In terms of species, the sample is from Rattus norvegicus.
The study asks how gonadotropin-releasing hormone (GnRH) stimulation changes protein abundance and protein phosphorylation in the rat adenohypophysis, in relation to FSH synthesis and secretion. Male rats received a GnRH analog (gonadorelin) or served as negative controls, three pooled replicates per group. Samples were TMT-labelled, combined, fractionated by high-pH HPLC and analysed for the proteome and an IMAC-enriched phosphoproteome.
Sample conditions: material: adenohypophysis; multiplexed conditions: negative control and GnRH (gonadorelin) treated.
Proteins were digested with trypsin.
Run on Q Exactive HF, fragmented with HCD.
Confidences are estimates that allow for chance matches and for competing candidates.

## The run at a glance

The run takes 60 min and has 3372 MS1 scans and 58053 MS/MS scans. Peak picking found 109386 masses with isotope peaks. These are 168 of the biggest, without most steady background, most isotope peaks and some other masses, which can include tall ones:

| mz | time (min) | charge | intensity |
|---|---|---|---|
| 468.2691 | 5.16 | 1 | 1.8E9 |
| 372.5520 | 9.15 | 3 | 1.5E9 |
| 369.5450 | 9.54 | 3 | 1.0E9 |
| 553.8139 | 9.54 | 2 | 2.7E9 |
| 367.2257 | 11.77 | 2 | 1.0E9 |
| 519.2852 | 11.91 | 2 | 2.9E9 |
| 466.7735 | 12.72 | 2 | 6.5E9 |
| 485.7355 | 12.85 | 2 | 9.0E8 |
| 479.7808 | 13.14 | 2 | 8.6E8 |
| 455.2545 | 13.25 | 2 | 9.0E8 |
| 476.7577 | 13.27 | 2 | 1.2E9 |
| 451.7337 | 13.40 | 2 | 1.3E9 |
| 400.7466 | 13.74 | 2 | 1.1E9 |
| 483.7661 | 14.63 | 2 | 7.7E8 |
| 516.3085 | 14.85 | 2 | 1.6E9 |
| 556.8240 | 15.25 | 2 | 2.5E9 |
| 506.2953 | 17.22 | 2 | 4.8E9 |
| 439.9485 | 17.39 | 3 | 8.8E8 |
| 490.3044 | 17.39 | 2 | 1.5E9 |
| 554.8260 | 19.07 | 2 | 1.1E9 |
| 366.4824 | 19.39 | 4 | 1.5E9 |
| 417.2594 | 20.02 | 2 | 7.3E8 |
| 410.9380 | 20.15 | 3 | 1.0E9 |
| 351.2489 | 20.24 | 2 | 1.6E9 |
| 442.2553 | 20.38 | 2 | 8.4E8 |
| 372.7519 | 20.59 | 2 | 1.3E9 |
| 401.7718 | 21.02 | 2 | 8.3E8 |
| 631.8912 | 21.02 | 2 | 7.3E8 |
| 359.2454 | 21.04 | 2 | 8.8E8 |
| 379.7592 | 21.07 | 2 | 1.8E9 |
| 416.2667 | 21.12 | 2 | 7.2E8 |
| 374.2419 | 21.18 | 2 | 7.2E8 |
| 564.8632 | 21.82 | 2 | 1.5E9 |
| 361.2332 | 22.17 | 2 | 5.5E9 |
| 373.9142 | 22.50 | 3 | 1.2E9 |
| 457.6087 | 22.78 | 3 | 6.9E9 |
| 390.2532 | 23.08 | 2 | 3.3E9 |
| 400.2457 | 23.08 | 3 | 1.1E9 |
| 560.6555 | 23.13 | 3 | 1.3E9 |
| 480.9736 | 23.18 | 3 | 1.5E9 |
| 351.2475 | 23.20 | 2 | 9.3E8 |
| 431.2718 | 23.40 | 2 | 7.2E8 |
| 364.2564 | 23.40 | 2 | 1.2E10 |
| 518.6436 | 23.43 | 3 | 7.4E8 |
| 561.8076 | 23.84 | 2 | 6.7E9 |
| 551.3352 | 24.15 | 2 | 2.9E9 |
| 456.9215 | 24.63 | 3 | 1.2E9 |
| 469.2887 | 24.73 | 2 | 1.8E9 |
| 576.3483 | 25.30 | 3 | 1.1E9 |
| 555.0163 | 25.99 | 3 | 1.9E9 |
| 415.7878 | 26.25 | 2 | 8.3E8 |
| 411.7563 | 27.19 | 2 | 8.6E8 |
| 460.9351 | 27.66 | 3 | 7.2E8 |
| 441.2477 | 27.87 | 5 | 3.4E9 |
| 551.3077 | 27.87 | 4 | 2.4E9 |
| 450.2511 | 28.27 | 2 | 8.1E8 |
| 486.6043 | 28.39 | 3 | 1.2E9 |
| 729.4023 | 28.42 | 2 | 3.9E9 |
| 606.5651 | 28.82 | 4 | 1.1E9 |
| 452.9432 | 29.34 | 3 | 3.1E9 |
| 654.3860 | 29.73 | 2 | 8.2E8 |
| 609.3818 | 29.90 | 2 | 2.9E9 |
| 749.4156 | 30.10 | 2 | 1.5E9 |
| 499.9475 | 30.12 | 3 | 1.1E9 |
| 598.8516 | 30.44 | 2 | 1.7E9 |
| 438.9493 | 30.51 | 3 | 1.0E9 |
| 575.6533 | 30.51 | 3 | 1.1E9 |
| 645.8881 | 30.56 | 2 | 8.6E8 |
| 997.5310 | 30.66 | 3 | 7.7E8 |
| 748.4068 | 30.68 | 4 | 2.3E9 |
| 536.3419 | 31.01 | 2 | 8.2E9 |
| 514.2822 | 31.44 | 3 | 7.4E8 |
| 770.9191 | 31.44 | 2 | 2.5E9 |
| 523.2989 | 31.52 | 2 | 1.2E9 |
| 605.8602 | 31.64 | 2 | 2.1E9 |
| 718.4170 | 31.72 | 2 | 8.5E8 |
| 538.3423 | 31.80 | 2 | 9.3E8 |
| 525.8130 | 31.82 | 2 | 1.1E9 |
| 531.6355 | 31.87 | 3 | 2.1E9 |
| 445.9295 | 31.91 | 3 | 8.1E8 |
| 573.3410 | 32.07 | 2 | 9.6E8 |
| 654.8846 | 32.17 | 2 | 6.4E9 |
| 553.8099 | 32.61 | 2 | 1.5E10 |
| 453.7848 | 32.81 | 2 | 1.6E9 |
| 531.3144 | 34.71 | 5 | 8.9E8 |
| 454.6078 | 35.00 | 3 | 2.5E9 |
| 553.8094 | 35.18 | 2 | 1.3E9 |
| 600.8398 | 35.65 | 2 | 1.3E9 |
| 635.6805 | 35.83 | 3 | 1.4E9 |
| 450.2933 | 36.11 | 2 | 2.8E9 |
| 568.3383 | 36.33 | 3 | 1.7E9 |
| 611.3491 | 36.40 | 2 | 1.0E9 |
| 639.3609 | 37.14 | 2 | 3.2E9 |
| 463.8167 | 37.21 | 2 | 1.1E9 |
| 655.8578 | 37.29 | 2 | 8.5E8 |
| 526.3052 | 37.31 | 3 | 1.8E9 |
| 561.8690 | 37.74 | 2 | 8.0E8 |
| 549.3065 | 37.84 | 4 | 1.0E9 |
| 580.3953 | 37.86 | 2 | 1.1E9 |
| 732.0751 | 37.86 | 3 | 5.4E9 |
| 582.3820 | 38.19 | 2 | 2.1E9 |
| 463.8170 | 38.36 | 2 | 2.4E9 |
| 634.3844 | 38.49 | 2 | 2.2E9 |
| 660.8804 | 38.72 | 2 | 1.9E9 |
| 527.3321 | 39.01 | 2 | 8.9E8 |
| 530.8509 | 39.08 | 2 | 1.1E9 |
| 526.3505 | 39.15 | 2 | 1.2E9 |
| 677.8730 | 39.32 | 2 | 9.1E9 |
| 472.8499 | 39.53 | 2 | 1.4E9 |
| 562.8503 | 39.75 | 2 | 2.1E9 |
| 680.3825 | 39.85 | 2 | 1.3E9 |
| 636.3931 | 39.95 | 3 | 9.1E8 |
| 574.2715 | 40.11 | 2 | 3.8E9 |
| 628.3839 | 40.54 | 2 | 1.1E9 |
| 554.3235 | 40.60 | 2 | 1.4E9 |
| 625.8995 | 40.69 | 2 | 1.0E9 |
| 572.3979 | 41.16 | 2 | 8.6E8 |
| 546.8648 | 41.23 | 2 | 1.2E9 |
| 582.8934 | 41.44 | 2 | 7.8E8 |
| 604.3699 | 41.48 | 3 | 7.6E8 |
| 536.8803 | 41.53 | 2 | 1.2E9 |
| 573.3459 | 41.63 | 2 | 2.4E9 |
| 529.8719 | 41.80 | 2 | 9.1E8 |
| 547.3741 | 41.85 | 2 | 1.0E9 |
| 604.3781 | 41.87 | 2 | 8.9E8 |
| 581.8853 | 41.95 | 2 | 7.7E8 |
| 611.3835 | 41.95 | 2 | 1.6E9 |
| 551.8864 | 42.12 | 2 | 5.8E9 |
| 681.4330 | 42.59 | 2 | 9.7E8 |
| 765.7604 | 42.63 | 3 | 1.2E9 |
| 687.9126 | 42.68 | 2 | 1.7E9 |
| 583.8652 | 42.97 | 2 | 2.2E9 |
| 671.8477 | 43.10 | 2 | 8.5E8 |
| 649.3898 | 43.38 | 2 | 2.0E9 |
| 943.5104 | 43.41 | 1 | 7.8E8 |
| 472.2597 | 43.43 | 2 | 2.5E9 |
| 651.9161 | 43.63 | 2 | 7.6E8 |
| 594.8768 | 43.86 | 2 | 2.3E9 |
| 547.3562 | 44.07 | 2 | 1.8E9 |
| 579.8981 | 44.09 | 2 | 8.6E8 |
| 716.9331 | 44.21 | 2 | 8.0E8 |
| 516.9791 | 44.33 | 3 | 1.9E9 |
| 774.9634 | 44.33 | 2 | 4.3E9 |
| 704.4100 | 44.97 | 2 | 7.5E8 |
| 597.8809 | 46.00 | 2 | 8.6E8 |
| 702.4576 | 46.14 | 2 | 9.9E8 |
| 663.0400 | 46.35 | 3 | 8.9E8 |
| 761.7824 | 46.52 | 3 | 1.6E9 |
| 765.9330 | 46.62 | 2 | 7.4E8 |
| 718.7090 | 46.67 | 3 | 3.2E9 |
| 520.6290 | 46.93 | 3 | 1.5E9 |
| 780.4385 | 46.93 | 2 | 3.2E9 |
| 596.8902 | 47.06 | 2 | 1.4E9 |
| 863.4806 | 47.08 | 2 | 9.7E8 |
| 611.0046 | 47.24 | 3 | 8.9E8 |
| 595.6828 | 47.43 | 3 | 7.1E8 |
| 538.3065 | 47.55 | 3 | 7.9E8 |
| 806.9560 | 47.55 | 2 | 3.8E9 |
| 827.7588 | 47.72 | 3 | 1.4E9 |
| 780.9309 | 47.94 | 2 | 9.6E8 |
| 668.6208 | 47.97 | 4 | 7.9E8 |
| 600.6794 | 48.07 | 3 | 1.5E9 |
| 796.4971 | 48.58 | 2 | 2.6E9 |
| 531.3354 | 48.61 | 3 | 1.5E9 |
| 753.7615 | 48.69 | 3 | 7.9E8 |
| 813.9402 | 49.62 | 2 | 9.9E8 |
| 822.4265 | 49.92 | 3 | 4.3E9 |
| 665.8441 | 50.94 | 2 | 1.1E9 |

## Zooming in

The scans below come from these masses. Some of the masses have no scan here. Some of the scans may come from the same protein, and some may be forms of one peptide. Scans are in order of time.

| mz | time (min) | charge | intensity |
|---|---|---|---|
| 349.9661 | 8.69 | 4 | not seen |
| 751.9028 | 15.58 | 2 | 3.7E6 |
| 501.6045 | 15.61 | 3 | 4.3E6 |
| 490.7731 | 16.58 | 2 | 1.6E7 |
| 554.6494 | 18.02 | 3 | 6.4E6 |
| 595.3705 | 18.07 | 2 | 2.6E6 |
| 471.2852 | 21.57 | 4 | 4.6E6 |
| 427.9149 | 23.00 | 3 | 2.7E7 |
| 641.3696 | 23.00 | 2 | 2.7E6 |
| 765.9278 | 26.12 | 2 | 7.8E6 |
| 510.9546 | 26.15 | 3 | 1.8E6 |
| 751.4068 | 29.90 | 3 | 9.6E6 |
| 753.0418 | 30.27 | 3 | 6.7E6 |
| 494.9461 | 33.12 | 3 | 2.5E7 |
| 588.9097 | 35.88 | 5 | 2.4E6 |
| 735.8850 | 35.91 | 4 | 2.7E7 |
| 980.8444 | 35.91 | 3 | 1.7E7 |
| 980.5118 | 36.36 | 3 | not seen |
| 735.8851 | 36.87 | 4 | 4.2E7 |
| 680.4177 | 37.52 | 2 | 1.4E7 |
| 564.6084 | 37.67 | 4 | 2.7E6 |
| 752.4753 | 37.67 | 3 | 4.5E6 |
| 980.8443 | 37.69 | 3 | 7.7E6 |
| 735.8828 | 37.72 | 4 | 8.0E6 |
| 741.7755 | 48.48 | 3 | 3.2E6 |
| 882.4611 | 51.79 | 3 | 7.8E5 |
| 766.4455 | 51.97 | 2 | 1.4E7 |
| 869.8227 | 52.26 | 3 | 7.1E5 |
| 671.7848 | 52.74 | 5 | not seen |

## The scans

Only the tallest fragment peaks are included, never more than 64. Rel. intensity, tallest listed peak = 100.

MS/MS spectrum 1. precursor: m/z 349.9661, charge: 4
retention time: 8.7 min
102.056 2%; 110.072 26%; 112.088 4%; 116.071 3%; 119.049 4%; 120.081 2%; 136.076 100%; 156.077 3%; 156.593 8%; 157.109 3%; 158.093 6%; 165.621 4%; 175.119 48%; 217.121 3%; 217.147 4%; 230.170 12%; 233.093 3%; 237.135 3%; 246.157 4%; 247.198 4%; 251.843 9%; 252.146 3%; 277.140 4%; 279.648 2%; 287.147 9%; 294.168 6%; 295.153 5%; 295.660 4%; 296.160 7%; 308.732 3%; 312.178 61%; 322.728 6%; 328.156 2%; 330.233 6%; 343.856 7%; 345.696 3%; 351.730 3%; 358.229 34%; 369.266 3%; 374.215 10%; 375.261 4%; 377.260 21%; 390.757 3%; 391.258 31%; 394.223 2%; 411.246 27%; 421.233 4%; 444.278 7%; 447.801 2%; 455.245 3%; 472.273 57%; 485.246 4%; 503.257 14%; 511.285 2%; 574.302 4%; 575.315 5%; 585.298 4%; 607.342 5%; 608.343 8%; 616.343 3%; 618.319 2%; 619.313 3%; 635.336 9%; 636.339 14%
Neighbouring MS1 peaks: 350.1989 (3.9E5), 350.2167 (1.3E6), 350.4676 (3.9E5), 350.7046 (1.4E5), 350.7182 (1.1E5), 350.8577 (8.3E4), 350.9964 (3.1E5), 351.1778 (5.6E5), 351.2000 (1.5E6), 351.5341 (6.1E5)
Candidate: [TMT6plex]-K[TMT6plex]GHIEQAR [confident]
Protein: Tetratricopeptide repeat domain 8 (Ttc8, A0A8I5ZJC8)
Assigned peaks:
102.056 immonium E
110.072 immonium H
112.088 immonium R-NH3
157.109 y1-H2O
158.093 y1-NH3
175.119 y1
230.170 whole tag
246.157 y2
322.728 b2²⁺
374.215 y3
391.258 b3²⁺
447.801 b4²⁺
485.246 y4-H2O
503.257 y4
616.343 y5

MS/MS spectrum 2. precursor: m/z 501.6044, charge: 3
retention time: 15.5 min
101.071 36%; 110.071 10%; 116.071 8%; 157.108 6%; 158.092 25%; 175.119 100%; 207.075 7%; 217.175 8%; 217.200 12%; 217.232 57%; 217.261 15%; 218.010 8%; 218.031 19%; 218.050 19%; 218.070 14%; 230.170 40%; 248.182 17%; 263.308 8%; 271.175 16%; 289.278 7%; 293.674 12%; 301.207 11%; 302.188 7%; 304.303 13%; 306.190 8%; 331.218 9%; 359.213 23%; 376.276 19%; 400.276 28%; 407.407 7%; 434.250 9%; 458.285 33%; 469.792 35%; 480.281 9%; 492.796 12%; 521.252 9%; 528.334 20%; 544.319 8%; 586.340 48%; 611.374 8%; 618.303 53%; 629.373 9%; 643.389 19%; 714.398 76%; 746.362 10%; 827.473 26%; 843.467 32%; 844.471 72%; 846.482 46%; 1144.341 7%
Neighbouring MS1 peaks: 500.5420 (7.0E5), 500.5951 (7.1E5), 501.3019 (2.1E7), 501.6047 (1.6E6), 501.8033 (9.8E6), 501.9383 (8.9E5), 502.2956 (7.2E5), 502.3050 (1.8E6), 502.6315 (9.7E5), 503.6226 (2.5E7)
Candidate: [TMT6plex]-AVQTQQPC[Carbamidomethyl]SVR [confident]
Protein: non-specific serine/threonine protein kinase (Wnk2, A0A0G2KAS8)
Assigned peaks:
101.071 immonium Q
157.108 y1-H2O
158.092 y1-NH3
175.119 y1
230.170 whole tag
301.207 b1
400.276 b2
521.252 y4
528.334 b3
611.374 b4-H2O
618.303 y5
746.362 y6

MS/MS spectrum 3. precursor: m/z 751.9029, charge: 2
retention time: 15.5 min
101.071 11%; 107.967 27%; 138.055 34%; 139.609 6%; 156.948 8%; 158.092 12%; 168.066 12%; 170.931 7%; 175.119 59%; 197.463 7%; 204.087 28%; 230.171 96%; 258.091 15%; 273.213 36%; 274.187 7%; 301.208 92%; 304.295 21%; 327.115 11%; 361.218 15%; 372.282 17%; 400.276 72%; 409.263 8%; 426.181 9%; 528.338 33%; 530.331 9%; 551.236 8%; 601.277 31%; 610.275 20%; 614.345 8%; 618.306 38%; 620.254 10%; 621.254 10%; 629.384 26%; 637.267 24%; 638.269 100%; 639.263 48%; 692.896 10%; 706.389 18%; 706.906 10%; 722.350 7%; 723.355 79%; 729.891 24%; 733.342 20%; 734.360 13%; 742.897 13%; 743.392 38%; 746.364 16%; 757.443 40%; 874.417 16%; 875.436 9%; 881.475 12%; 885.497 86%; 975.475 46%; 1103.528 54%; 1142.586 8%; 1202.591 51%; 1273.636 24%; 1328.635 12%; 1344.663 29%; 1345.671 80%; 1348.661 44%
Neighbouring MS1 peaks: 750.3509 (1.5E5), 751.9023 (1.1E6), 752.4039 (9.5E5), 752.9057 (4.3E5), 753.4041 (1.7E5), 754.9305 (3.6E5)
Same neutral mass as scan 2, in a different charge state and at about the same time. The peaks in common include scan 2's b1, b2, b3, y1, y5 and y6.
Candidate: [TMT6plex]-AVQTQQPC[Carbamidomethyl]SVR [confident]
Protein: non-specific serine/threonine protein kinase (Wnk2, A0A0G2KAS8)
Assigned peaks:
101.071 immonium Q
158.092 y1-NH3
175.119 y1
230.171 whole tag
258.091 internal PC[Carbamidomethyl]
273.213 a1
274.187 y2
301.208 b1
361.218 y3
372.282 a2
400.276 b2
528.338 b3
601.277 y5-NH3
618.306 y5
629.384 b4
742.897 parent-H2O²⁺
743.392 parent-NH3²⁺
746.364 y6
757.443 b5
874.417 y7
885.497 b6
975.475 y8
1103.528 y9
1142.586 b8
1202.591 y10

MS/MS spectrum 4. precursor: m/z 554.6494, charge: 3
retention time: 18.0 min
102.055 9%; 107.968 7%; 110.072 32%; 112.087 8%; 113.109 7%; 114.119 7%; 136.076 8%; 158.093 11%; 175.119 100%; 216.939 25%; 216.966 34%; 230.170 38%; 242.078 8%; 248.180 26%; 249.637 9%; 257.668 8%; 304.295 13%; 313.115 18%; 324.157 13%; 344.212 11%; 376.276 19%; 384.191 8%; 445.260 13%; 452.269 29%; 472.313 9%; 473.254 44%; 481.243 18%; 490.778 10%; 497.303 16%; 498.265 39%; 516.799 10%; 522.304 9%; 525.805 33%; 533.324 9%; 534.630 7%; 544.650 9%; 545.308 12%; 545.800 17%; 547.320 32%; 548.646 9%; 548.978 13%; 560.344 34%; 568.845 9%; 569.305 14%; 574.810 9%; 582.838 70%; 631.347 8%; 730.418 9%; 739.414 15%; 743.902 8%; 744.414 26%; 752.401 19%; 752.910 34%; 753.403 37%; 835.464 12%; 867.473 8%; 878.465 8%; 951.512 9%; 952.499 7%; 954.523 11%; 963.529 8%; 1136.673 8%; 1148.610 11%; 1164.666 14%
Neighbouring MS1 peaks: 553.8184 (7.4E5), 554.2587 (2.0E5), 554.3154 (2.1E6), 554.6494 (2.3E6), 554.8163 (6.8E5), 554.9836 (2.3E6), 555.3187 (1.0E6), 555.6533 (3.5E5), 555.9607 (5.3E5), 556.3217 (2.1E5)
Candidate: [TMT6plex]-QRPPSGAGLAPPER [confident]
Protein: Membrane-bound transcription factor site-1 protease (Mbtps1, Q9WTZ3)
Assigned peaks:
102.055 immonium E
112.087 immonium R-NH3
158.093 y1-NH3
175.119 y1
230.170 whole tag
249.637 y4²⁺
257.668 b2²⁺
324.157 internal PPE
384.191 y3-NH3
481.243 y4-NH3
490.778 b8²⁺
497.303 b2-NH3
498.265 y4
547.320 b9²⁺
548.646 parent-H2O³⁺
548.978 parent-NH3³⁺
569.305 y5
574.810 y12²⁺
582.838 b10²⁺
739.414 y7
744.414 b13²⁺
835.464 b6-NH3
867.473 y9
963.529 b8-NH3
1136.673 a10
1148.610 y12
1164.666 b10

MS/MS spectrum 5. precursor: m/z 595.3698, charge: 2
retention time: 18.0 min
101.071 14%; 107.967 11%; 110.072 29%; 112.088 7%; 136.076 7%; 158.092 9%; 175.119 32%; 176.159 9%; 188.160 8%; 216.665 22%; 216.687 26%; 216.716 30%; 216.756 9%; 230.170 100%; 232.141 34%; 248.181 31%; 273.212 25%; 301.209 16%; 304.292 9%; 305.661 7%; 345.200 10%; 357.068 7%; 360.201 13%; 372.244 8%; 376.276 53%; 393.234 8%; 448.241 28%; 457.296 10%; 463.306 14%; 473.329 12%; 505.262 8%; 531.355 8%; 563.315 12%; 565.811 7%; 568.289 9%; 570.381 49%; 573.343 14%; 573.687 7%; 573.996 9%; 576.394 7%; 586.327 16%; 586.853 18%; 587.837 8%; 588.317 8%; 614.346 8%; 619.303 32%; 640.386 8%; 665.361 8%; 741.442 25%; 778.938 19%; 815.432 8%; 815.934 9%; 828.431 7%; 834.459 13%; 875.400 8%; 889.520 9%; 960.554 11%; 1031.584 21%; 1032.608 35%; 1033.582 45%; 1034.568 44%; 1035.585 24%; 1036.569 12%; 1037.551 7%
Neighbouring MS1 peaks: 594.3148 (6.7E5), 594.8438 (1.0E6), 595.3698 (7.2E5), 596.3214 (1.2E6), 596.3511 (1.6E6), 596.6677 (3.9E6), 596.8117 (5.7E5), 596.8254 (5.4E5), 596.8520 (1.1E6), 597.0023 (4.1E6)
Candidate: [TMT6plex]-AAQNISK[TMT6plex] [fairly confident]
Protein: Prohibitin-2 (Phb2, Q5XIH7)
Assigned peaks:
101.071 immonium Q
230.170 whole tag
273.212 a1
301.209 b1
372.244 b2
376.276 y1
463.306 y2
576.394 y3
586.853 parent-NH3²⁺
614.346 b4
889.520 y6

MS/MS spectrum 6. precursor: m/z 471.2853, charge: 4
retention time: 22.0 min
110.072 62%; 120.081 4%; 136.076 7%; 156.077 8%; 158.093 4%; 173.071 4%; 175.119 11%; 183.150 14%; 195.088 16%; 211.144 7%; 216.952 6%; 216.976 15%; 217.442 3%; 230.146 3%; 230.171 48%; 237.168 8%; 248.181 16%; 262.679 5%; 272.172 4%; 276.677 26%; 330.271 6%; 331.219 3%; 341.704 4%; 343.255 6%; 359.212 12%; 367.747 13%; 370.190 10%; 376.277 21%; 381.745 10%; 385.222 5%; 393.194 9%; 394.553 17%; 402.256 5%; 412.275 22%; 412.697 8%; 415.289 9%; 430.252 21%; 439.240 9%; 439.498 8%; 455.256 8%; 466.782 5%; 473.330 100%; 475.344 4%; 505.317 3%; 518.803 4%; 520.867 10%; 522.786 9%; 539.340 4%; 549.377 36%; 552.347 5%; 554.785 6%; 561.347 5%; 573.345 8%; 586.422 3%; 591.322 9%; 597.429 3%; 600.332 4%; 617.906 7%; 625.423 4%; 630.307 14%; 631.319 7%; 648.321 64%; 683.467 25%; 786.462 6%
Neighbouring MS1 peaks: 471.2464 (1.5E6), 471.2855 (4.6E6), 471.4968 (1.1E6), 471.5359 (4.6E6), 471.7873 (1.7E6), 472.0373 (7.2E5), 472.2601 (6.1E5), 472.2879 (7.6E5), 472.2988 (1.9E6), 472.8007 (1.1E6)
Candidate: [TMT6plex]-EAW[Dioxidation]HGK[TMT6plex]PLPK[TMT6plex] [fairly confident]
Protein: Transketolase (Tkt, P50137)
Assigned peaks:
110.072 immonium H
183.150 internal PL-CO
195.088 internal HG
211.144 internal PL
230.171 whole tag
237.168 y2²⁺
331.219 a1
359.212 b1
376.277 y1
393.194 b4²⁺
402.256 a2
412.275 y7³⁺
412.697 b5-H2O²⁺
415.289 internal GK[TMT6plex]
430.252 b2
466.782 parent-H2O⁴⁺
473.330 y2
520.867 y5²⁺
549.377 y6²⁺
552.347 internal HGK[TMT6plex]
600.332 b6²⁺
617.906 y7²⁺
625.423 internal GK[TMT6plex]PL
630.307 b3-H2O
648.321 b3
683.467 y4

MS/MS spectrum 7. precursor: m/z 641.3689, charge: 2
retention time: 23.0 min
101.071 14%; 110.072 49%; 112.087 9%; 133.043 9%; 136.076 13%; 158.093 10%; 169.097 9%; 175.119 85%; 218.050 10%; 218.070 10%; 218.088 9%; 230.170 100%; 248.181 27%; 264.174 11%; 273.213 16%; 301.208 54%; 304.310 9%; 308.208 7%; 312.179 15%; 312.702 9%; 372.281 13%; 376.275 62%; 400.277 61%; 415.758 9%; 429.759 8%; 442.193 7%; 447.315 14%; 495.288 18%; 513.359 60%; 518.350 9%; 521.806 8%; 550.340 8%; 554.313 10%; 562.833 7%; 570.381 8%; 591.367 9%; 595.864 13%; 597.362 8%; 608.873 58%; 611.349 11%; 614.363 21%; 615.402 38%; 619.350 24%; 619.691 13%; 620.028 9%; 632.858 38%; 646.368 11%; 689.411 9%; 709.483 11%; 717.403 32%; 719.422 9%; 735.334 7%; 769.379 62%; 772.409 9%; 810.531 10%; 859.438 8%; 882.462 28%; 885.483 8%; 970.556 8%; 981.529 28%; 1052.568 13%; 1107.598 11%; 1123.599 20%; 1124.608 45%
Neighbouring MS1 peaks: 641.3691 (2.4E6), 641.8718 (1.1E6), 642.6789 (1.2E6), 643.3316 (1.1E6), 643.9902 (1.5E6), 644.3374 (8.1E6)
Candidate: [TMT6plex]-AVLPVTC[Carbamidomethyl]HR [confident]
Protein: Dedicator of cytokinesis 7 (Dock7, A0A8I6ACL2)
Assigned peaks:
110.072 immonium H
112.087 immonium R-NH3
133.043 immonium C(cam)
158.093 y1-NH3
175.119 y1
230.170 whole tag
273.213 a1
301.208 b1
312.179 y2
372.281 a2
400.277 b2
513.359 b3
554.313 b8²⁺
632.858 parent-NH3²⁺
709.483 b5
769.379 y6
810.531 b6
882.462 y7
970.556 b7
981.529 y8

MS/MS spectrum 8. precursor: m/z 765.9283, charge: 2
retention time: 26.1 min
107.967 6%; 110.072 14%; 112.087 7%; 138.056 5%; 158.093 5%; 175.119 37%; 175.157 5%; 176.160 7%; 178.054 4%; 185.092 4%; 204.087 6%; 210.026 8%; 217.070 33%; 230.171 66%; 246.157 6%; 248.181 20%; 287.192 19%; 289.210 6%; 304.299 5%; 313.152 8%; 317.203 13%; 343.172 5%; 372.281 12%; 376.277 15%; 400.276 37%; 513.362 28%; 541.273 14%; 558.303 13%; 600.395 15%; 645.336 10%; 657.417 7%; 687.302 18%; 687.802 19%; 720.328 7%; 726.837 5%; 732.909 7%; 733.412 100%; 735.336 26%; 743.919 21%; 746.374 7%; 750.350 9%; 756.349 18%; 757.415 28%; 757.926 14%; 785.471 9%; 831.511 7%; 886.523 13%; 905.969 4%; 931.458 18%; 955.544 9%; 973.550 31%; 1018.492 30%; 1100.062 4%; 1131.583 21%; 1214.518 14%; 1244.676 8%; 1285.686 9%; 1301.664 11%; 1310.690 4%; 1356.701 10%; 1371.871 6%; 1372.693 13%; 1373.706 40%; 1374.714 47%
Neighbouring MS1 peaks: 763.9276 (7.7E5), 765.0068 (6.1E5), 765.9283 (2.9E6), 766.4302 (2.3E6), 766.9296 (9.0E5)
Candidate: [TMT6plex]-GLLSGQTSPTNAR [confident]
Protein: BLOC-1-related complex subunit 5 (Borcs5, F7EXS9)
Assigned peaks:
112.087 immonium R-NH3
158.093 y1-NH3
175.119 y1
230.171 whole tag
246.157 y2
287.192 b1
313.152 internal PTN
343.172 y3-NH3
372.281 a2
400.276 b2
513.362 b3
541.273 y5-NH3
558.303 y5
600.395 b4
645.336 y6
657.417 b5
746.374 y7
757.415 parent-NH3²⁺
785.471 b6
886.523 b7
931.458 y9
955.544 b8-H2O
973.550 b8
1018.492 y10
1131.583 y11
1244.676 y12
1285.686 b11

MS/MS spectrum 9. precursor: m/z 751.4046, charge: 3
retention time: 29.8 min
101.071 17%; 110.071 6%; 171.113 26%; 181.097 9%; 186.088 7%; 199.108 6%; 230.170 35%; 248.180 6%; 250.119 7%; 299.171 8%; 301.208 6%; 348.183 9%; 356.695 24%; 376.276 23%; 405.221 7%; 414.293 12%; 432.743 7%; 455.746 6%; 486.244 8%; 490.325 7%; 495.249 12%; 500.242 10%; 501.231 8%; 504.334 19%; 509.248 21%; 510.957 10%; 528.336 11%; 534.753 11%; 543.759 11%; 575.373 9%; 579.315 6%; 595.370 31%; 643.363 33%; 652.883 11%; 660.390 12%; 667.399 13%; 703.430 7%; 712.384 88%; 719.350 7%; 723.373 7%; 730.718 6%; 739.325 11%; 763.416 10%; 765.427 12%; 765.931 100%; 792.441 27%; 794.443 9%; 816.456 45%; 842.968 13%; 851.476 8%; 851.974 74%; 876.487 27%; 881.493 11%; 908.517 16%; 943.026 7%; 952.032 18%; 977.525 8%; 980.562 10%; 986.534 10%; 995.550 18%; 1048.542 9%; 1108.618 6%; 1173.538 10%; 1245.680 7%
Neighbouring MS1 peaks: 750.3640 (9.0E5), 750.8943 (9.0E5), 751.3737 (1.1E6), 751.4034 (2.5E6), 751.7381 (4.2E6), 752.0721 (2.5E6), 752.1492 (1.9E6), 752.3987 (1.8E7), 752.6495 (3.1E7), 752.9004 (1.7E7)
Candidate: LGQSDPAPLQHQVDVYQK[TMT6plex] [confident]
Protein: Transketolase (Tkt, P50137)
Assigned peaks:
101.071 immonium Q
110.071 immonium H
171.113 b2
230.170 whole tag
299.171 b3
376.276 y1
501.231 b5
504.334 y2
667.399 y3
792.441 y11²⁺
876.487 y13²⁺
881.493 y5
977.525 y15²⁺
980.562 y6
1108.618 y7
1245.680 y8

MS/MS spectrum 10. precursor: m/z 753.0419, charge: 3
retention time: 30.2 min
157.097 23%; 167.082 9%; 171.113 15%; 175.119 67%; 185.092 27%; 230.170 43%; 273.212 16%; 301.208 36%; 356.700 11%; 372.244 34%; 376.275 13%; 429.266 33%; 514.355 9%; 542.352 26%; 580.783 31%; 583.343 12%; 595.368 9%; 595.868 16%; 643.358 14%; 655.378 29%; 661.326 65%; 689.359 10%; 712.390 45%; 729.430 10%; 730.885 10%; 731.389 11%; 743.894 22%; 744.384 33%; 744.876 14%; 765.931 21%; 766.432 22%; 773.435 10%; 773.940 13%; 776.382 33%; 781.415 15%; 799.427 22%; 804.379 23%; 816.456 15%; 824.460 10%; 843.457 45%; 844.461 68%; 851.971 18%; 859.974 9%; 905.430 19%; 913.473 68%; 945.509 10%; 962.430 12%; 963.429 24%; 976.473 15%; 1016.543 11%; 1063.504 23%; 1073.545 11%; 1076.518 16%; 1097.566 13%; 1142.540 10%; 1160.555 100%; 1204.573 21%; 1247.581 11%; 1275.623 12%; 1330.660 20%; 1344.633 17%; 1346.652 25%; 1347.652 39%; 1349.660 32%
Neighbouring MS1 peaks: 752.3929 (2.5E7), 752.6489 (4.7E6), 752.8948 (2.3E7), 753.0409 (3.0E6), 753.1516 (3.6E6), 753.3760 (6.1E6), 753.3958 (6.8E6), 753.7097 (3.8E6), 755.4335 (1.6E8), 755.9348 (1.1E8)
Candidate: [TMT6plex]-AAPWGSNPSPSAESTQAVDR [confident]
Protein: Dedicator of cytokinesis 7 (Dock7, A0A8I6ACL2)
Assigned peaks:
157.097 internal PS-CO
167.082 internal PS-H2O
171.113 internal AV
175.119 y1
185.092 internal PS
230.170 whole tag
273.212 a1
301.208 b1
372.244 b2
580.783 y11²⁺
655.378 b4
689.359 y6
712.390 b5
776.382 y7
781.415 b6-H2O
799.427 b6
905.430 y8
913.473 b7
976.473 y9
1063.504 y10
1097.566 b9
1142.540 y11-H2O
1160.555 y11
1247.581 y12
1344.633 y13

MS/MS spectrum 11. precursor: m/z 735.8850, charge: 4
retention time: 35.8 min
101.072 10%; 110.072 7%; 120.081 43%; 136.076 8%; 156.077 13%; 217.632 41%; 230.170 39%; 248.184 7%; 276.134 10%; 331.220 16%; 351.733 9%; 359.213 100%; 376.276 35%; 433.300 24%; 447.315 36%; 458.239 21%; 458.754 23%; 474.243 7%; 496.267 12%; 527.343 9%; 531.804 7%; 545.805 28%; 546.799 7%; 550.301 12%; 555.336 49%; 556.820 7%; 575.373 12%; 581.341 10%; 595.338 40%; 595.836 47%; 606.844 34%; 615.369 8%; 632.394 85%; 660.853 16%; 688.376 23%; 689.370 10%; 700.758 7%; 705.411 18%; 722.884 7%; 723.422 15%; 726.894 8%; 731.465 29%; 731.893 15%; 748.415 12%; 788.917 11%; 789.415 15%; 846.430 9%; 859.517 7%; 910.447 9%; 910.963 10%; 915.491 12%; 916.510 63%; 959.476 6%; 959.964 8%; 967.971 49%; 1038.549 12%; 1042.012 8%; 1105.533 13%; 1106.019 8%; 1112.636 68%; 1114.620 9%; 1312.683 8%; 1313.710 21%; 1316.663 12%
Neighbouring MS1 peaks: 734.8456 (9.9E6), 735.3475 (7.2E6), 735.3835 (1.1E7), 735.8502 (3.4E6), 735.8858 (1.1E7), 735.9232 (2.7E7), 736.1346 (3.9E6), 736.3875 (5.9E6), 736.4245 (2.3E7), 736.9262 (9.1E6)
Candidate: [TMT6plex]-TSRPEN[Deamidated]AIIYSNNEDFQVGQAK[TMT6plex] [fairly confident]
Protein: Transketolase (Tkt, P50137)
Assigned peaks:
101.072 immonium Q
120.081 immonium F
136.076 immonium Y
230.170 whole tag
331.220 b1
376.276 y1
447.315 y2
458.239 b6²⁺
550.301 b8²⁺
575.373 y3
606.844 b9²⁺
615.369 y4-NH3
632.394 y4
688.376 b10²⁺
722.884 b11-H2O²⁺
731.465 y5
731.893 b11²⁺
788.917 b12²⁺
789.415 b12²⁺ M+1
859.517 y6
910.447 b14²⁺
967.971 b15²⁺
1105.533 b17²⁺

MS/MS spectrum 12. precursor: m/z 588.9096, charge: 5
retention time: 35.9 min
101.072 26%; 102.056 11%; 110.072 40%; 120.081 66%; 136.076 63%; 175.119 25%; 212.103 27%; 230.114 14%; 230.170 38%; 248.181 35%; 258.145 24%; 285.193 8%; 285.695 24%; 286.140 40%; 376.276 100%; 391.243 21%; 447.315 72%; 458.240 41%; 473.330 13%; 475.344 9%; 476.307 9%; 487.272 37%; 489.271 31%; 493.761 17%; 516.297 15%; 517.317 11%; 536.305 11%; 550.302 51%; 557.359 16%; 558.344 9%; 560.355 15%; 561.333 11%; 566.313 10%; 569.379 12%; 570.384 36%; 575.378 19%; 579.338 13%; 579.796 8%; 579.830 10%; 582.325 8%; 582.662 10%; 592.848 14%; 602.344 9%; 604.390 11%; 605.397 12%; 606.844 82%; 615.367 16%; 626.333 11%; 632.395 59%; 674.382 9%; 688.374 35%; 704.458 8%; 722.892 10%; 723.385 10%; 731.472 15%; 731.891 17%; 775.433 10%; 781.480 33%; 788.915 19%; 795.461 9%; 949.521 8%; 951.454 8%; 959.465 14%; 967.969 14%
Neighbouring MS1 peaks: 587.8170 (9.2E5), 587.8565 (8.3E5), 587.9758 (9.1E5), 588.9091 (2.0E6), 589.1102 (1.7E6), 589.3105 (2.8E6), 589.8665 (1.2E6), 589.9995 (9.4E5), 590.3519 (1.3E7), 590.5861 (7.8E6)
The same neutral mass as scan 11, in a different charge state and at about the same time. Recurring here: that scan's b11²⁺, b12²⁺, b15²⁺, y1, y2, y3, y4 and y5.
Candidate: [TMT6plex]-TSRPEN[Deamidated]AIIYSNNEDFQVGQAK[TMT6plex] [fairly confident]
Protein: Transketolase (Tkt, P50137)
Assigned peaks:
101.072 immonium Q
102.056 immonium E
120.081 immonium F
136.076 immonium Y
230.170 whole tag
376.276 y1
447.315 y2
458.240 b6²⁺
493.761 b7²⁺
550.302 b8²⁺
557.359 y3-H2O
558.344 y3-NH3
575.378 y3
606.844 b9²⁺
615.367 y4-NH3
632.395 y4
688.374 b10²⁺
722.892 b11-H2O²⁺
723.385 b11-NH3²⁺
731.472 y5
731.891 b11²⁺
788.915 b12²⁺
959.465 b15-NH3²⁺
967.969 b15²⁺

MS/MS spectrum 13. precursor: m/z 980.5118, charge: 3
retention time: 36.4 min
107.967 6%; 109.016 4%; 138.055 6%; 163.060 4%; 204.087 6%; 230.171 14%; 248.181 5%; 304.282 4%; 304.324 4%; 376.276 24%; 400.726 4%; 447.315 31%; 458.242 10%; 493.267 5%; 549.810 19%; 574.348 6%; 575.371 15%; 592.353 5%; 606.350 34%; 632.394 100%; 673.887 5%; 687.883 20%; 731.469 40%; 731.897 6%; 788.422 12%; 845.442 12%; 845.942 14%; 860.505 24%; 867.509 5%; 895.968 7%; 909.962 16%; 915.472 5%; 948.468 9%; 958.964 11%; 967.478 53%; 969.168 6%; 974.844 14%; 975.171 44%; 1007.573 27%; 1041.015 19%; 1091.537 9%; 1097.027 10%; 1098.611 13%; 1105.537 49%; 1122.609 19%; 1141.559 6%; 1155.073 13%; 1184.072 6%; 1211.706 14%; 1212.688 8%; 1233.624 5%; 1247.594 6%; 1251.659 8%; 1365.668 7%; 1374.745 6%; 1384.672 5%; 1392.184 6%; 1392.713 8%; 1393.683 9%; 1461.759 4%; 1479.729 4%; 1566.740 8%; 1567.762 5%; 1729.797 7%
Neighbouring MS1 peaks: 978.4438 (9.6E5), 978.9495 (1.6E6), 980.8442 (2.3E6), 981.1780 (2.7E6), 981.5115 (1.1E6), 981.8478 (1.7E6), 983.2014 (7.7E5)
Relative to scan 11, this peptide measures about 1.00 Da lighter. Shared peaks include scan 11's y1, y2, y3, y4 and y5. Moved by the same mass, divided by the ion's charge: scan 11's b8²⁺ to 549.810, b9²⁺ to 606.350, b10²⁺ to 687.883, b12²⁺ to 788.422, b14²⁺ to 909.962.
Candidate: [TMT6plex]-TSRPENAIIYSNNEDFQVGQAK[TMT6plex] [confident]
Protein: Transketolase (Tkt, P50137)
Assigned peaks:
230.171 whole tag
376.276 y1
400.726 b5²⁺
447.315 y2
493.267 b7²⁺
549.810 b8²⁺
574.348 b3
575.371 y3
606.350 b9²⁺
632.394 y4
687.883 b10²⁺
731.469 y5
788.422 b12²⁺
845.442 b13²⁺
845.942 b13²⁺ M+1
909.962 b14²⁺
958.964 b15-NH3²⁺
967.478 b15²⁺
974.844 parent-NH3³⁺
975.171 parent-NH3³⁺ M+1
1041.015 b16²⁺
1098.611 b8
1211.706 b9
1233.624 y9-NH3
1374.745 b10

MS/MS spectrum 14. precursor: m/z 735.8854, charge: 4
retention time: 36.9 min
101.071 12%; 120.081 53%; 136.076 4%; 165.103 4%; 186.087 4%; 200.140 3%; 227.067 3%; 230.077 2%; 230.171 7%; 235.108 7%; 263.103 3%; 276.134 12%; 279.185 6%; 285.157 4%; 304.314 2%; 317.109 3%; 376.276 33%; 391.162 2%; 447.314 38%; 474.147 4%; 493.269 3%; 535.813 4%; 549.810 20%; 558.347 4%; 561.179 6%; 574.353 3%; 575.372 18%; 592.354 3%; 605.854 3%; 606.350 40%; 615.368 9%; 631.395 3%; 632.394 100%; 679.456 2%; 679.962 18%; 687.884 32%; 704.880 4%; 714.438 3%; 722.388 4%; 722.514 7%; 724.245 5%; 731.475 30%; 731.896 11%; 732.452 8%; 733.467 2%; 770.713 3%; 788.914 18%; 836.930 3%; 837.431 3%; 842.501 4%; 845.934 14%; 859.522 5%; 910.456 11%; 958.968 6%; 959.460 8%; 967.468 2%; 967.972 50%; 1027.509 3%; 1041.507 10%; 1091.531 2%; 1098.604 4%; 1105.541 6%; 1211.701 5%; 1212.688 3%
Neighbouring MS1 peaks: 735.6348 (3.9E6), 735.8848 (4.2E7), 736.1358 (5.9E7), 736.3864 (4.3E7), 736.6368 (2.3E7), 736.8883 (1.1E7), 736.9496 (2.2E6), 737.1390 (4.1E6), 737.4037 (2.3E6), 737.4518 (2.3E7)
Same neutral mass as scan 12, in a different charge state. A modification may sit on another residue here, which would move the fragments between the two sites. Recurring here: that scan's b12²⁺, b15²⁺, y1, y2, y3 and y4.
Candidate: [TMT6plex]-TSRPENAIIYSN[Deamidated]NEDFQVGQAK[TMT6plex] [leaning]; else [TMT6plex]-TSRPENAIIYSNN[Deamidated]EDFQVGQAK[TMT6plex] [doubtful]
Positional isomers that this scan does not fully resolve.
Protein: Transketolase (Tkt, P50137)
Assigned peaks, taking the likeliest candidate:
101.071 immonium Q
120.081 immonium F
136.076 immonium Y
186.087 internal NA
230.077 internal N[Deamidated]N
230.171 whole tag
235.108 internal DF-CO
263.103 internal DF
276.134 internal FQ
285.157 internal QVG
317.109 internal SN[Deamidated]N
376.276 y1
391.162 internal DFQ
447.314 y2
474.147 internal N[Deamidated]NED
493.269 b7²⁺
549.810 b8²⁺
558.347 y3-NH3
574.353 b3
575.372 y3
606.350 b9²⁺
615.368 y4-NH3
632.394 y4
687.884 b10²⁺
714.438 y5-NH3
722.388 b11-H2O²⁺
788.914 b12²⁺
836.930 b13-H2O²⁺
837.431 b13-H2O²⁺ M+1
842.501 y6-NH3
845.934 b13²⁺
859.522 y6
910.456 b14²⁺
958.968 b15-H2O²⁺
959.460 b15-NH3²⁺
967.972 b15²⁺
1041.507 b16²⁺
1098.604 b8
1105.541 b17²⁺
1211.701 b9

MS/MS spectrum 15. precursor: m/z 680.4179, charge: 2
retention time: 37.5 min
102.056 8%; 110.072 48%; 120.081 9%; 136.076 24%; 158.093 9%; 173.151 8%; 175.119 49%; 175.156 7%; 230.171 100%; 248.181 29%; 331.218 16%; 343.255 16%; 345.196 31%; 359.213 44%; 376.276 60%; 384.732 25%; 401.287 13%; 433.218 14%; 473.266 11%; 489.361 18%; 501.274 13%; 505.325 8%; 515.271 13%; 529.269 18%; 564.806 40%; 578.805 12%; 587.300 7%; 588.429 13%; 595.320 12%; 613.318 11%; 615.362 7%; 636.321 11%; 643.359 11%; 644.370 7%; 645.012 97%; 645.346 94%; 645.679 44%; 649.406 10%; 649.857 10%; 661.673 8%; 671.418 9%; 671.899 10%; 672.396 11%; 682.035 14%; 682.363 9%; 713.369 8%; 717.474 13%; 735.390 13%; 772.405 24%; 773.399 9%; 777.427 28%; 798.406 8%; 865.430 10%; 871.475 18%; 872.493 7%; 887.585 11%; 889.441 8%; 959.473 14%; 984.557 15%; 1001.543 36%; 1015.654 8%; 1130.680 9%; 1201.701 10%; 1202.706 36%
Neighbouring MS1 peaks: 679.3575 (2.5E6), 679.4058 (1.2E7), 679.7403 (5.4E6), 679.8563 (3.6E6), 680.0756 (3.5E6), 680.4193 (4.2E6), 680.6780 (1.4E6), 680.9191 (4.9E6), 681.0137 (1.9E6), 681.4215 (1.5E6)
Candidate: [TMT6plex]-DQGLEVLK[TMT6plex] [confident]
Protein: Membrane-bound transcription factor site-1 protease (Mbtps1, Q9WTZ3)
Assigned peaks:
102.056 immonium E
230.171 whole tag
345.196 b1
376.276 y1
489.361 y2
588.429 y3
643.359 b4
671.418 parent-H2O²⁺
671.899 parent-NH3²⁺
672.396 parent-NH3²⁺ M+1
717.474 y4
772.405 b5
871.475 b6
887.585 y6
984.557 b7

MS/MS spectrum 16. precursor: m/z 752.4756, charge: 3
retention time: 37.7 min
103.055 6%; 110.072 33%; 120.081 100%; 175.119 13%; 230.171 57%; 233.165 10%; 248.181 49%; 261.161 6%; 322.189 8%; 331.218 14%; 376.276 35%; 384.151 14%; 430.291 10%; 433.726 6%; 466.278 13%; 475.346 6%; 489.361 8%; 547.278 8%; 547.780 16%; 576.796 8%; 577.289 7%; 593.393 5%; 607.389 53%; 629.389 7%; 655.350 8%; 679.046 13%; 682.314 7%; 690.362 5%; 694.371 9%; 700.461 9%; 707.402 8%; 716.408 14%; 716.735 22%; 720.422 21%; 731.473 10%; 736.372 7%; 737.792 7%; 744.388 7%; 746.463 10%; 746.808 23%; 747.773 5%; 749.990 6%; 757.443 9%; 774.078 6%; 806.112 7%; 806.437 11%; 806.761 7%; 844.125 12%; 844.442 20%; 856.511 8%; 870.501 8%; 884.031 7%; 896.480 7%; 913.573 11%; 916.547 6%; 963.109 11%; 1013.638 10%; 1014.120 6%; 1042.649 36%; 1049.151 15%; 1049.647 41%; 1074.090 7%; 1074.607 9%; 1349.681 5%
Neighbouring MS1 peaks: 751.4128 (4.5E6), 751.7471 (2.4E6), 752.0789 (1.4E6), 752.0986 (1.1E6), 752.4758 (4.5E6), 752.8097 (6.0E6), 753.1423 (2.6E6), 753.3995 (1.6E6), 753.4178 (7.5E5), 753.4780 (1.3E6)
Candidate: [TMT6plex]-TVGAAQVK[TMT6plex]PTLNQLK[TMT6plex] [confident]
Protein: non-specific serine/threonine protein kinase (Wnk2, A0A0G2KAS8)
Assigned peaks:
230.171 whole tag
331.218 b1
376.276 y1
430.291 b2
489.361 y2
607.389 b8²⁺
629.389 b5
700.461 y8²⁺
731.473 y4
746.463 parent-H2O³⁺
746.808 parent-NH3³⁺
749.990 y9²⁺
757.443 b6
856.511 b7
884.031 b13²⁺
913.573 y13²⁺
963.109 y14²⁺
1042.649 y7

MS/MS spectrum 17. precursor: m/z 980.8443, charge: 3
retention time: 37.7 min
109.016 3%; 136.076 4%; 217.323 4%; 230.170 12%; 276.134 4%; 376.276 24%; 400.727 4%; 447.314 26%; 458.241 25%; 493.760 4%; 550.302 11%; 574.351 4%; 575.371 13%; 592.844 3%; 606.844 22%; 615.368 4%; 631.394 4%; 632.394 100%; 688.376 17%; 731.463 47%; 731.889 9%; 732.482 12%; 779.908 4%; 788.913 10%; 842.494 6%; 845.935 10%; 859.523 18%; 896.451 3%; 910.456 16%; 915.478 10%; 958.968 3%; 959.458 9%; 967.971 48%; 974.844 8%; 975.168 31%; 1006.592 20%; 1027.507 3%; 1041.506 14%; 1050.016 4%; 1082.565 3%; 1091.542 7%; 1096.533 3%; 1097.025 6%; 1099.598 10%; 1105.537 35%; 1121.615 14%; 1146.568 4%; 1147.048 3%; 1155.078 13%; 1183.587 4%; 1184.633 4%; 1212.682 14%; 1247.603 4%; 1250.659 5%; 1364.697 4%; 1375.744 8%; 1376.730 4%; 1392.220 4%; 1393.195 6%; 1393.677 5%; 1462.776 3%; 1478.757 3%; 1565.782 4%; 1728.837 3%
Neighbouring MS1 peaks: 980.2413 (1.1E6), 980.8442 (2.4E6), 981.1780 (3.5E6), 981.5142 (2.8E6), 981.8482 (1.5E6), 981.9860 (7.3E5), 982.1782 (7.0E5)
Same neutral mass as scan 11, in a different charge state, but 2 min later. Recurring here: that scan's b15²⁺, b17²⁺, y1, y2, y3, y4, y5 and y6.
Candidate: [TMT6plex]-TSRPEN[Deamidated]AIIYSNNEDFQVGQAK[TMT6plex] [confident]
Protein: Transketolase (Tkt, P50137)
Assigned peaks:
136.076 immonium Y
230.170 whole tag
276.134 internal FQ
376.276 y1
400.727 b5²⁺
447.314 y2
458.241 b6²⁺
493.760 b7²⁺
550.302 b8²⁺
574.351 b3
575.371 y3
606.844 b9²⁺
615.368 y4-NH3
632.394 y4
688.376 b10²⁺
731.463 y5
731.889 b11²⁺
779.908 b12-H2O²⁺
788.913 b12²⁺
842.494 y6-NH3
845.935 b13²⁺
859.523 y6
910.456 b14²⁺
915.478 b6
958.968 b15-H2O²⁺
959.458 b15-NH3²⁺
967.971 b15²⁺
974.844 parent-H2O³⁺
975.168 parent-NH3³⁺
1006.592 y7
1041.506 b16²⁺
1082.565 b8-NH3
1096.533 b17-H2O²⁺
1097.025 b17-NH3²⁺
1099.598 b8
1105.537 b17²⁺
1121.615 y8
1155.078 b18²⁺
1183.587 b19²⁺
1212.682 b9
1247.603 b20²⁺
1250.659 y9
1364.697 y10
1375.744 b10
1462.776 b11
1478.757 y11
1565.782 y12
1728.837 y13

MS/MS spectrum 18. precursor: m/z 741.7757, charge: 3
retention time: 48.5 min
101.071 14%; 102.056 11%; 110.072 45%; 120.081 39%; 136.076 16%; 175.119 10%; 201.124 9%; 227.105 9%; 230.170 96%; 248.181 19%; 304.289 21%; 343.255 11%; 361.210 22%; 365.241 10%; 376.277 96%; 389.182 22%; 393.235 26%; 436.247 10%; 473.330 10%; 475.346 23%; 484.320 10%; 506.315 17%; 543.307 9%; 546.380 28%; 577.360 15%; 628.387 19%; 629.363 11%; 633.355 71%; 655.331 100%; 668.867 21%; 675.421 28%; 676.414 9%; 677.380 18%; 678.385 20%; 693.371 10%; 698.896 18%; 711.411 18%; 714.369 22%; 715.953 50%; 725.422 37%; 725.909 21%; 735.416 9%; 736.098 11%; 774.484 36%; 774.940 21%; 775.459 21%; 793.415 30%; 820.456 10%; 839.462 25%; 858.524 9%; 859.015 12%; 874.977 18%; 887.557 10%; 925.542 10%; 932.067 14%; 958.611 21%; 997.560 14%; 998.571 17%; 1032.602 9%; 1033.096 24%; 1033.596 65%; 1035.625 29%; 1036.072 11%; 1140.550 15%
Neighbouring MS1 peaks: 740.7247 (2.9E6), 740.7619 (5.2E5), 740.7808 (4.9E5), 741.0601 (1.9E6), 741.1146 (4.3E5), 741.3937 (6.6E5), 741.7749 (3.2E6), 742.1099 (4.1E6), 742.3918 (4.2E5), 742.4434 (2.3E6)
Candidate: [TMT6plex]-MFGIDK[TMT6plex]DAIVQ[Deamidated]AVK[TMT6plex] [confident]
Protein: Transketolase (Tkt, P50137)
Assigned peaks:
120.081 immonium F
230.170 whole tag
361.210 b1
376.277 y1
475.346 y2
546.380 y3
633.355 b7²⁺
668.867 b8²⁺
675.421 y4
678.385 b4
715.953 y9²⁺
725.422 b9²⁺
736.098 parent-NH3³⁺
774.484 y5
774.940 b10²⁺
793.415 b5
839.462 b11²⁺
858.524 y12²⁺
874.977 b12²⁺
932.067 y13²⁺
958.611 y7

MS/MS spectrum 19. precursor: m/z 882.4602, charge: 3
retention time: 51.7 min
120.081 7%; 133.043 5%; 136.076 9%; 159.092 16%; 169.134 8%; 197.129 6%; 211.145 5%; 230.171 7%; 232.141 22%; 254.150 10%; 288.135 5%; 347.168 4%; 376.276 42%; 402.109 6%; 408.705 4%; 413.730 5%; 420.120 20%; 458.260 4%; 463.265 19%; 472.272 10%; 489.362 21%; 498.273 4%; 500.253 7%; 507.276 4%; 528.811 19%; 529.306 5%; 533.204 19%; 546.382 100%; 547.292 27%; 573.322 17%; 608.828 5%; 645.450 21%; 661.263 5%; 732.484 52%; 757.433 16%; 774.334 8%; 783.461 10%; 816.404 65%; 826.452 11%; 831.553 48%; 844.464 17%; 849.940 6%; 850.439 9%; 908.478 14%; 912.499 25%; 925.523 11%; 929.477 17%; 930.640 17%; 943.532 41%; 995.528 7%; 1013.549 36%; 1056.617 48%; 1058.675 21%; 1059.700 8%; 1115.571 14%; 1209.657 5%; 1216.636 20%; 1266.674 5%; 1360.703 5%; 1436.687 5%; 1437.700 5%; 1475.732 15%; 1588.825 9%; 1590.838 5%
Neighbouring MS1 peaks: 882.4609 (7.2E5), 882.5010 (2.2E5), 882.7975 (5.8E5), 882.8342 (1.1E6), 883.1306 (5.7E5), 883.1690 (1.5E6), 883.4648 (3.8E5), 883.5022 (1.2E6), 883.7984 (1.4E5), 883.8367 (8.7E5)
Candidate: [TMT6plex]-QNTPLETPVGYTWIPMLQN[Deamidated]GR [confident]
Protein: Dedicator of cytokinesis 7 (Dock7, A0A8I6ACL2)
Assigned peaks:
136.076 immonium Y
159.092 immonium W
230.171 whole tag
232.141 y2
254.150 internal PVG
347.168 y3
408.705 y7²⁺
472.272 b2
498.273 internal TWIP
573.322 b3
783.461 b5
816.404 y7
912.499 b6
929.477 y8
995.528 b7-H2O
1013.549 b7
1115.571 y9
1209.657 b9
1216.636 y10
1266.674 b10
1436.687 y12
1437.700 y12 M+1

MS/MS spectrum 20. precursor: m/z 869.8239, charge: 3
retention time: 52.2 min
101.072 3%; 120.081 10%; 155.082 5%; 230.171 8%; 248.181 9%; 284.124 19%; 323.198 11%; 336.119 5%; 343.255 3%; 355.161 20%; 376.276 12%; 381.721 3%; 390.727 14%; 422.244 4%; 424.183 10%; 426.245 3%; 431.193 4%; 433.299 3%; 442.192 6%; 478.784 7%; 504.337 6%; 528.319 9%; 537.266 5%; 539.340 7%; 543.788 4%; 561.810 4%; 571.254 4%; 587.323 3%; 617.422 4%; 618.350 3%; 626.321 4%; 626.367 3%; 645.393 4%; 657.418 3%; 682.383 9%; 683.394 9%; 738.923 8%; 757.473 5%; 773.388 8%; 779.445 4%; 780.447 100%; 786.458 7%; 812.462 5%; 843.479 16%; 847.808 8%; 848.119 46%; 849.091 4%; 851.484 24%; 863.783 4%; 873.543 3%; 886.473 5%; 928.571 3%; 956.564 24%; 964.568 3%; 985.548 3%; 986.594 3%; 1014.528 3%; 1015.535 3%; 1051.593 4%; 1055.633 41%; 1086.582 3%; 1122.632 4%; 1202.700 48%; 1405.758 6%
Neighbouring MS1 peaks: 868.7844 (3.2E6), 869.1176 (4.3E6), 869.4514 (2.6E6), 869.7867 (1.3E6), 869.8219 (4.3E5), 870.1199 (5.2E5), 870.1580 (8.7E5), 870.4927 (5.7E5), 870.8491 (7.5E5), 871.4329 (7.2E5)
Candidate: [TMT6plex]-ISNLEGLVFPGEASLAPGSYK[TMT6plex] [confident]
Protein: Unk zinc finger (Unk, D3ZV40)
Assigned peaks:
120.081 immonium F
155.082 internal PG
230.171 whole tag
284.124 internal PGE
343.255 b1
355.161 internal PGEA
376.276 y1
381.721 y5-H2O²⁺
390.727 y5²⁺
426.245 y6²⁺
431.193 internal FPGE
442.192 internal PGEAS
539.340 y2
626.367 y3
657.418 b4
683.394 y4
780.447 y5
786.458 b5
843.479 b6
851.484 y6
928.571 a7
956.564 b7
964.568 y7
1051.593 y8
1055.633 b8
1122.632 y9
1202.700 b9
1405.758 y12
Probably mixed in: [TMT6plex]-ALVQTQDHLQLFLQQLAGK[TMT6plex], charge 3, m/z 870.51; its peaks: y2 433.299, y3 504.337, y4 617.422, y6 873.543, b7 985.548

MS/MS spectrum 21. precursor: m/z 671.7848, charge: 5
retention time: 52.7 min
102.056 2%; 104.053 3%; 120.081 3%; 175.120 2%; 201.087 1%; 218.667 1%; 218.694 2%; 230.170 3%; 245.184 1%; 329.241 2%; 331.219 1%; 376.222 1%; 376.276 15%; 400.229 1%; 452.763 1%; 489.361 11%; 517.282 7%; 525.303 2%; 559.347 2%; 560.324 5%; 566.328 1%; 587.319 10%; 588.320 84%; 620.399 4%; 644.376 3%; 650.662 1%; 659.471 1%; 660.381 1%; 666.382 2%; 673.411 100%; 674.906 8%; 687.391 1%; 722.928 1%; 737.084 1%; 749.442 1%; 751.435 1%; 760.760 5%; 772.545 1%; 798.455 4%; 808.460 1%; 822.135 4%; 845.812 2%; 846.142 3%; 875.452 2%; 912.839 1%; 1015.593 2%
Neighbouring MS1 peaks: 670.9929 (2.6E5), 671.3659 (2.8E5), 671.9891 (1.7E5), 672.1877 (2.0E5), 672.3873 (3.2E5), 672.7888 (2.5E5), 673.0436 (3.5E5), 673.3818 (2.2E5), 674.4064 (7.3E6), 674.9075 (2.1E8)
Candidate: [TMT6plex]-SK[TMT6plex]DDQVTVIGAGVTLHEALAAAEMLK[TMT6plex] [confident]
Protein: Transketolase (Tkt, P50137)
Assigned peaks:
102.056 immonium E
104.053 immonium M
230.170 whole tag
245.184 y2²⁺
376.276 y1
452.763 b4²⁺
489.361 y2
566.328 b6²⁺
620.399 y3
666.382 b8²⁺
722.928 b9²⁺
737.084 b17³⁺
749.442 y4
751.435 b10²⁺
760.760 b18³⁺
798.455 b19³⁺
822.135 b20³⁺
845.812 b21³⁺
846.142 b21³⁺ M+1

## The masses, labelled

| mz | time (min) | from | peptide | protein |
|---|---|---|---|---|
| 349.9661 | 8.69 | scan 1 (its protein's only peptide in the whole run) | [TMT6plex]-K[TMT6plex]GHIEQAR | Ttc8 (rests on one peptide) |
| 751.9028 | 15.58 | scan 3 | [TMT6plex]-AVQTQQPC[Carbamidomethyl]SVR | Wnk2 |
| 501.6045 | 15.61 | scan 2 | [TMT6plex]-AVQTQQPC[Carbamidomethyl]SVR | Wnk2 |
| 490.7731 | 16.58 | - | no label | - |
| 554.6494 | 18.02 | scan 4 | [TMT6plex]-QRPPSGAGLAPPER | Mbtps1 |
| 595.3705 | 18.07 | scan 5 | [TMT6plex]-AAQNISK[TMT6plex] | Phb2 |
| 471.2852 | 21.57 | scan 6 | [TMT6plex]-EAW[Dioxidation]HGK[TMT6plex]PLPK[TMT6plex] | Tkt |
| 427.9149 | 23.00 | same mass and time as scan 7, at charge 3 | [TMT6plex]-AVLPVTC[Carbamidomethyl]HR | Dock7 |
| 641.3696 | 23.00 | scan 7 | [TMT6plex]-AVLPVTC[Carbamidomethyl]HR | Dock7 |
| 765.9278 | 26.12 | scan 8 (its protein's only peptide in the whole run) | [TMT6plex]-GLLSGQTSPTNAR | Borcs5 (rests on one peptide) |
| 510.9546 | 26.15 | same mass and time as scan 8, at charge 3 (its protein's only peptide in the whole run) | [TMT6plex]-GLLSGQTSPTNAR | Borcs5 (rests on one peptide) |
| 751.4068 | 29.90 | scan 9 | LGQSDPAPLQHQVDVYQK[TMT6plex] | Tkt |
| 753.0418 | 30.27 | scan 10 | [TMT6plex]-AAPWGSNPSPSAESTQAVDR | Dock7 |
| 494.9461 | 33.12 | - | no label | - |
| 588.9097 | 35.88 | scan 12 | [TMT6plex]-TSRPEN[Deamidated]AIIYSNNEDFQVGQAK[TMT6plex] | Tkt |
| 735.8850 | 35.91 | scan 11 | [TMT6plex]-TSRPEN[Deamidated]AIIYSNNEDFQVGQAK[TMT6plex] | Tkt |
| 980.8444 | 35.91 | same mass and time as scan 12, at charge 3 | [TMT6plex]-TSRPEN[Deamidated]AIIYSNNEDFQVGQAK[TMT6plex] | Tkt |
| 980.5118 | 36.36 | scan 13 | [TMT6plex]-TSRPENAIIYSNNEDFQVGQAK[TMT6plex] | Tkt |
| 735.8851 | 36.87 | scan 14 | [TMT6plex]-TSRPENAIIYSN[Deamidated]NEDFQVGQAK[TMT6plex] (site uncertain) | Tkt |
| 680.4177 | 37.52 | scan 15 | [TMT6plex]-DQGLEVLK[TMT6plex] | Mbtps1 |
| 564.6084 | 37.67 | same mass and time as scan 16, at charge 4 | [TMT6plex]-TVGAAQVK[TMT6plex]PTLNQLK[TMT6plex] | Wnk2 |
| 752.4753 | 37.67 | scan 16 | [TMT6plex]-TVGAAQVK[TMT6plex]PTLNQLK[TMT6plex] | Wnk2 |
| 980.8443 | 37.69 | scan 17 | [TMT6plex]-TSRPEN[Deamidated]AIIYSNNEDFQVGQAK[TMT6plex] | Tkt |
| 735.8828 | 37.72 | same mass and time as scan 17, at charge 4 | [TMT6plex]-TSRPEN[Deamidated]AIIYSNNEDFQVGQAK[TMT6plex] | Tkt |
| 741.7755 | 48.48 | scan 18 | [TMT6plex]-MFGIDK[TMT6plex]DAIVQ[Deamidated]AVK[TMT6plex] | Tkt |
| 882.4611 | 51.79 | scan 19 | [TMT6plex]-QNTPLETPVGYTWIPMLQN[Deamidated]GR | Dock7 |
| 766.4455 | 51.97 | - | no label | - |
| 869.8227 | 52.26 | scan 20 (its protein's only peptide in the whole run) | [TMT6plex]-ISNLEGLVFPGEASLAPGSYK[TMT6plex] | Unk (rests on one peptide) |
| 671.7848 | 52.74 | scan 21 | [TMT6plex]-SK[TMT6plex]DDQVTVIGAGVTLHEALAAAEMLK[TMT6plex] | Tkt |

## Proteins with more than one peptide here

- Scans 2, 3 and 16: 2 peptides of non-specific serine/threonine protein kinase (Wnk2, A0A0G2KAS8). These scans cover residues 1949-1959 and 2078-2092 of its 2153 residues.
- Scans 4 and 15: 2 peptides of Membrane-bound transcription factor site-1 protease (Mbtps1, Q9WTZ3). These scans cover residues 809-816 and 886-899 of its 1052 residues.
- Scans 6, 9, 11, 12, 13, 14, 17, 18 and 21: 5 peptides of Transketolase (Tkt, P50137). These scans cover residues 187-204, 255-264, 472-493, 498-523 and 604-617 of its 623 residues.
- Scans 7, 10 and 19: 3 peptides of Dedicator of cytokinesis 7 (Dock7, A0A8I6ACL2). These scans cover residues 659-679, 937-956 and 2110-2118 of its 2131 residues.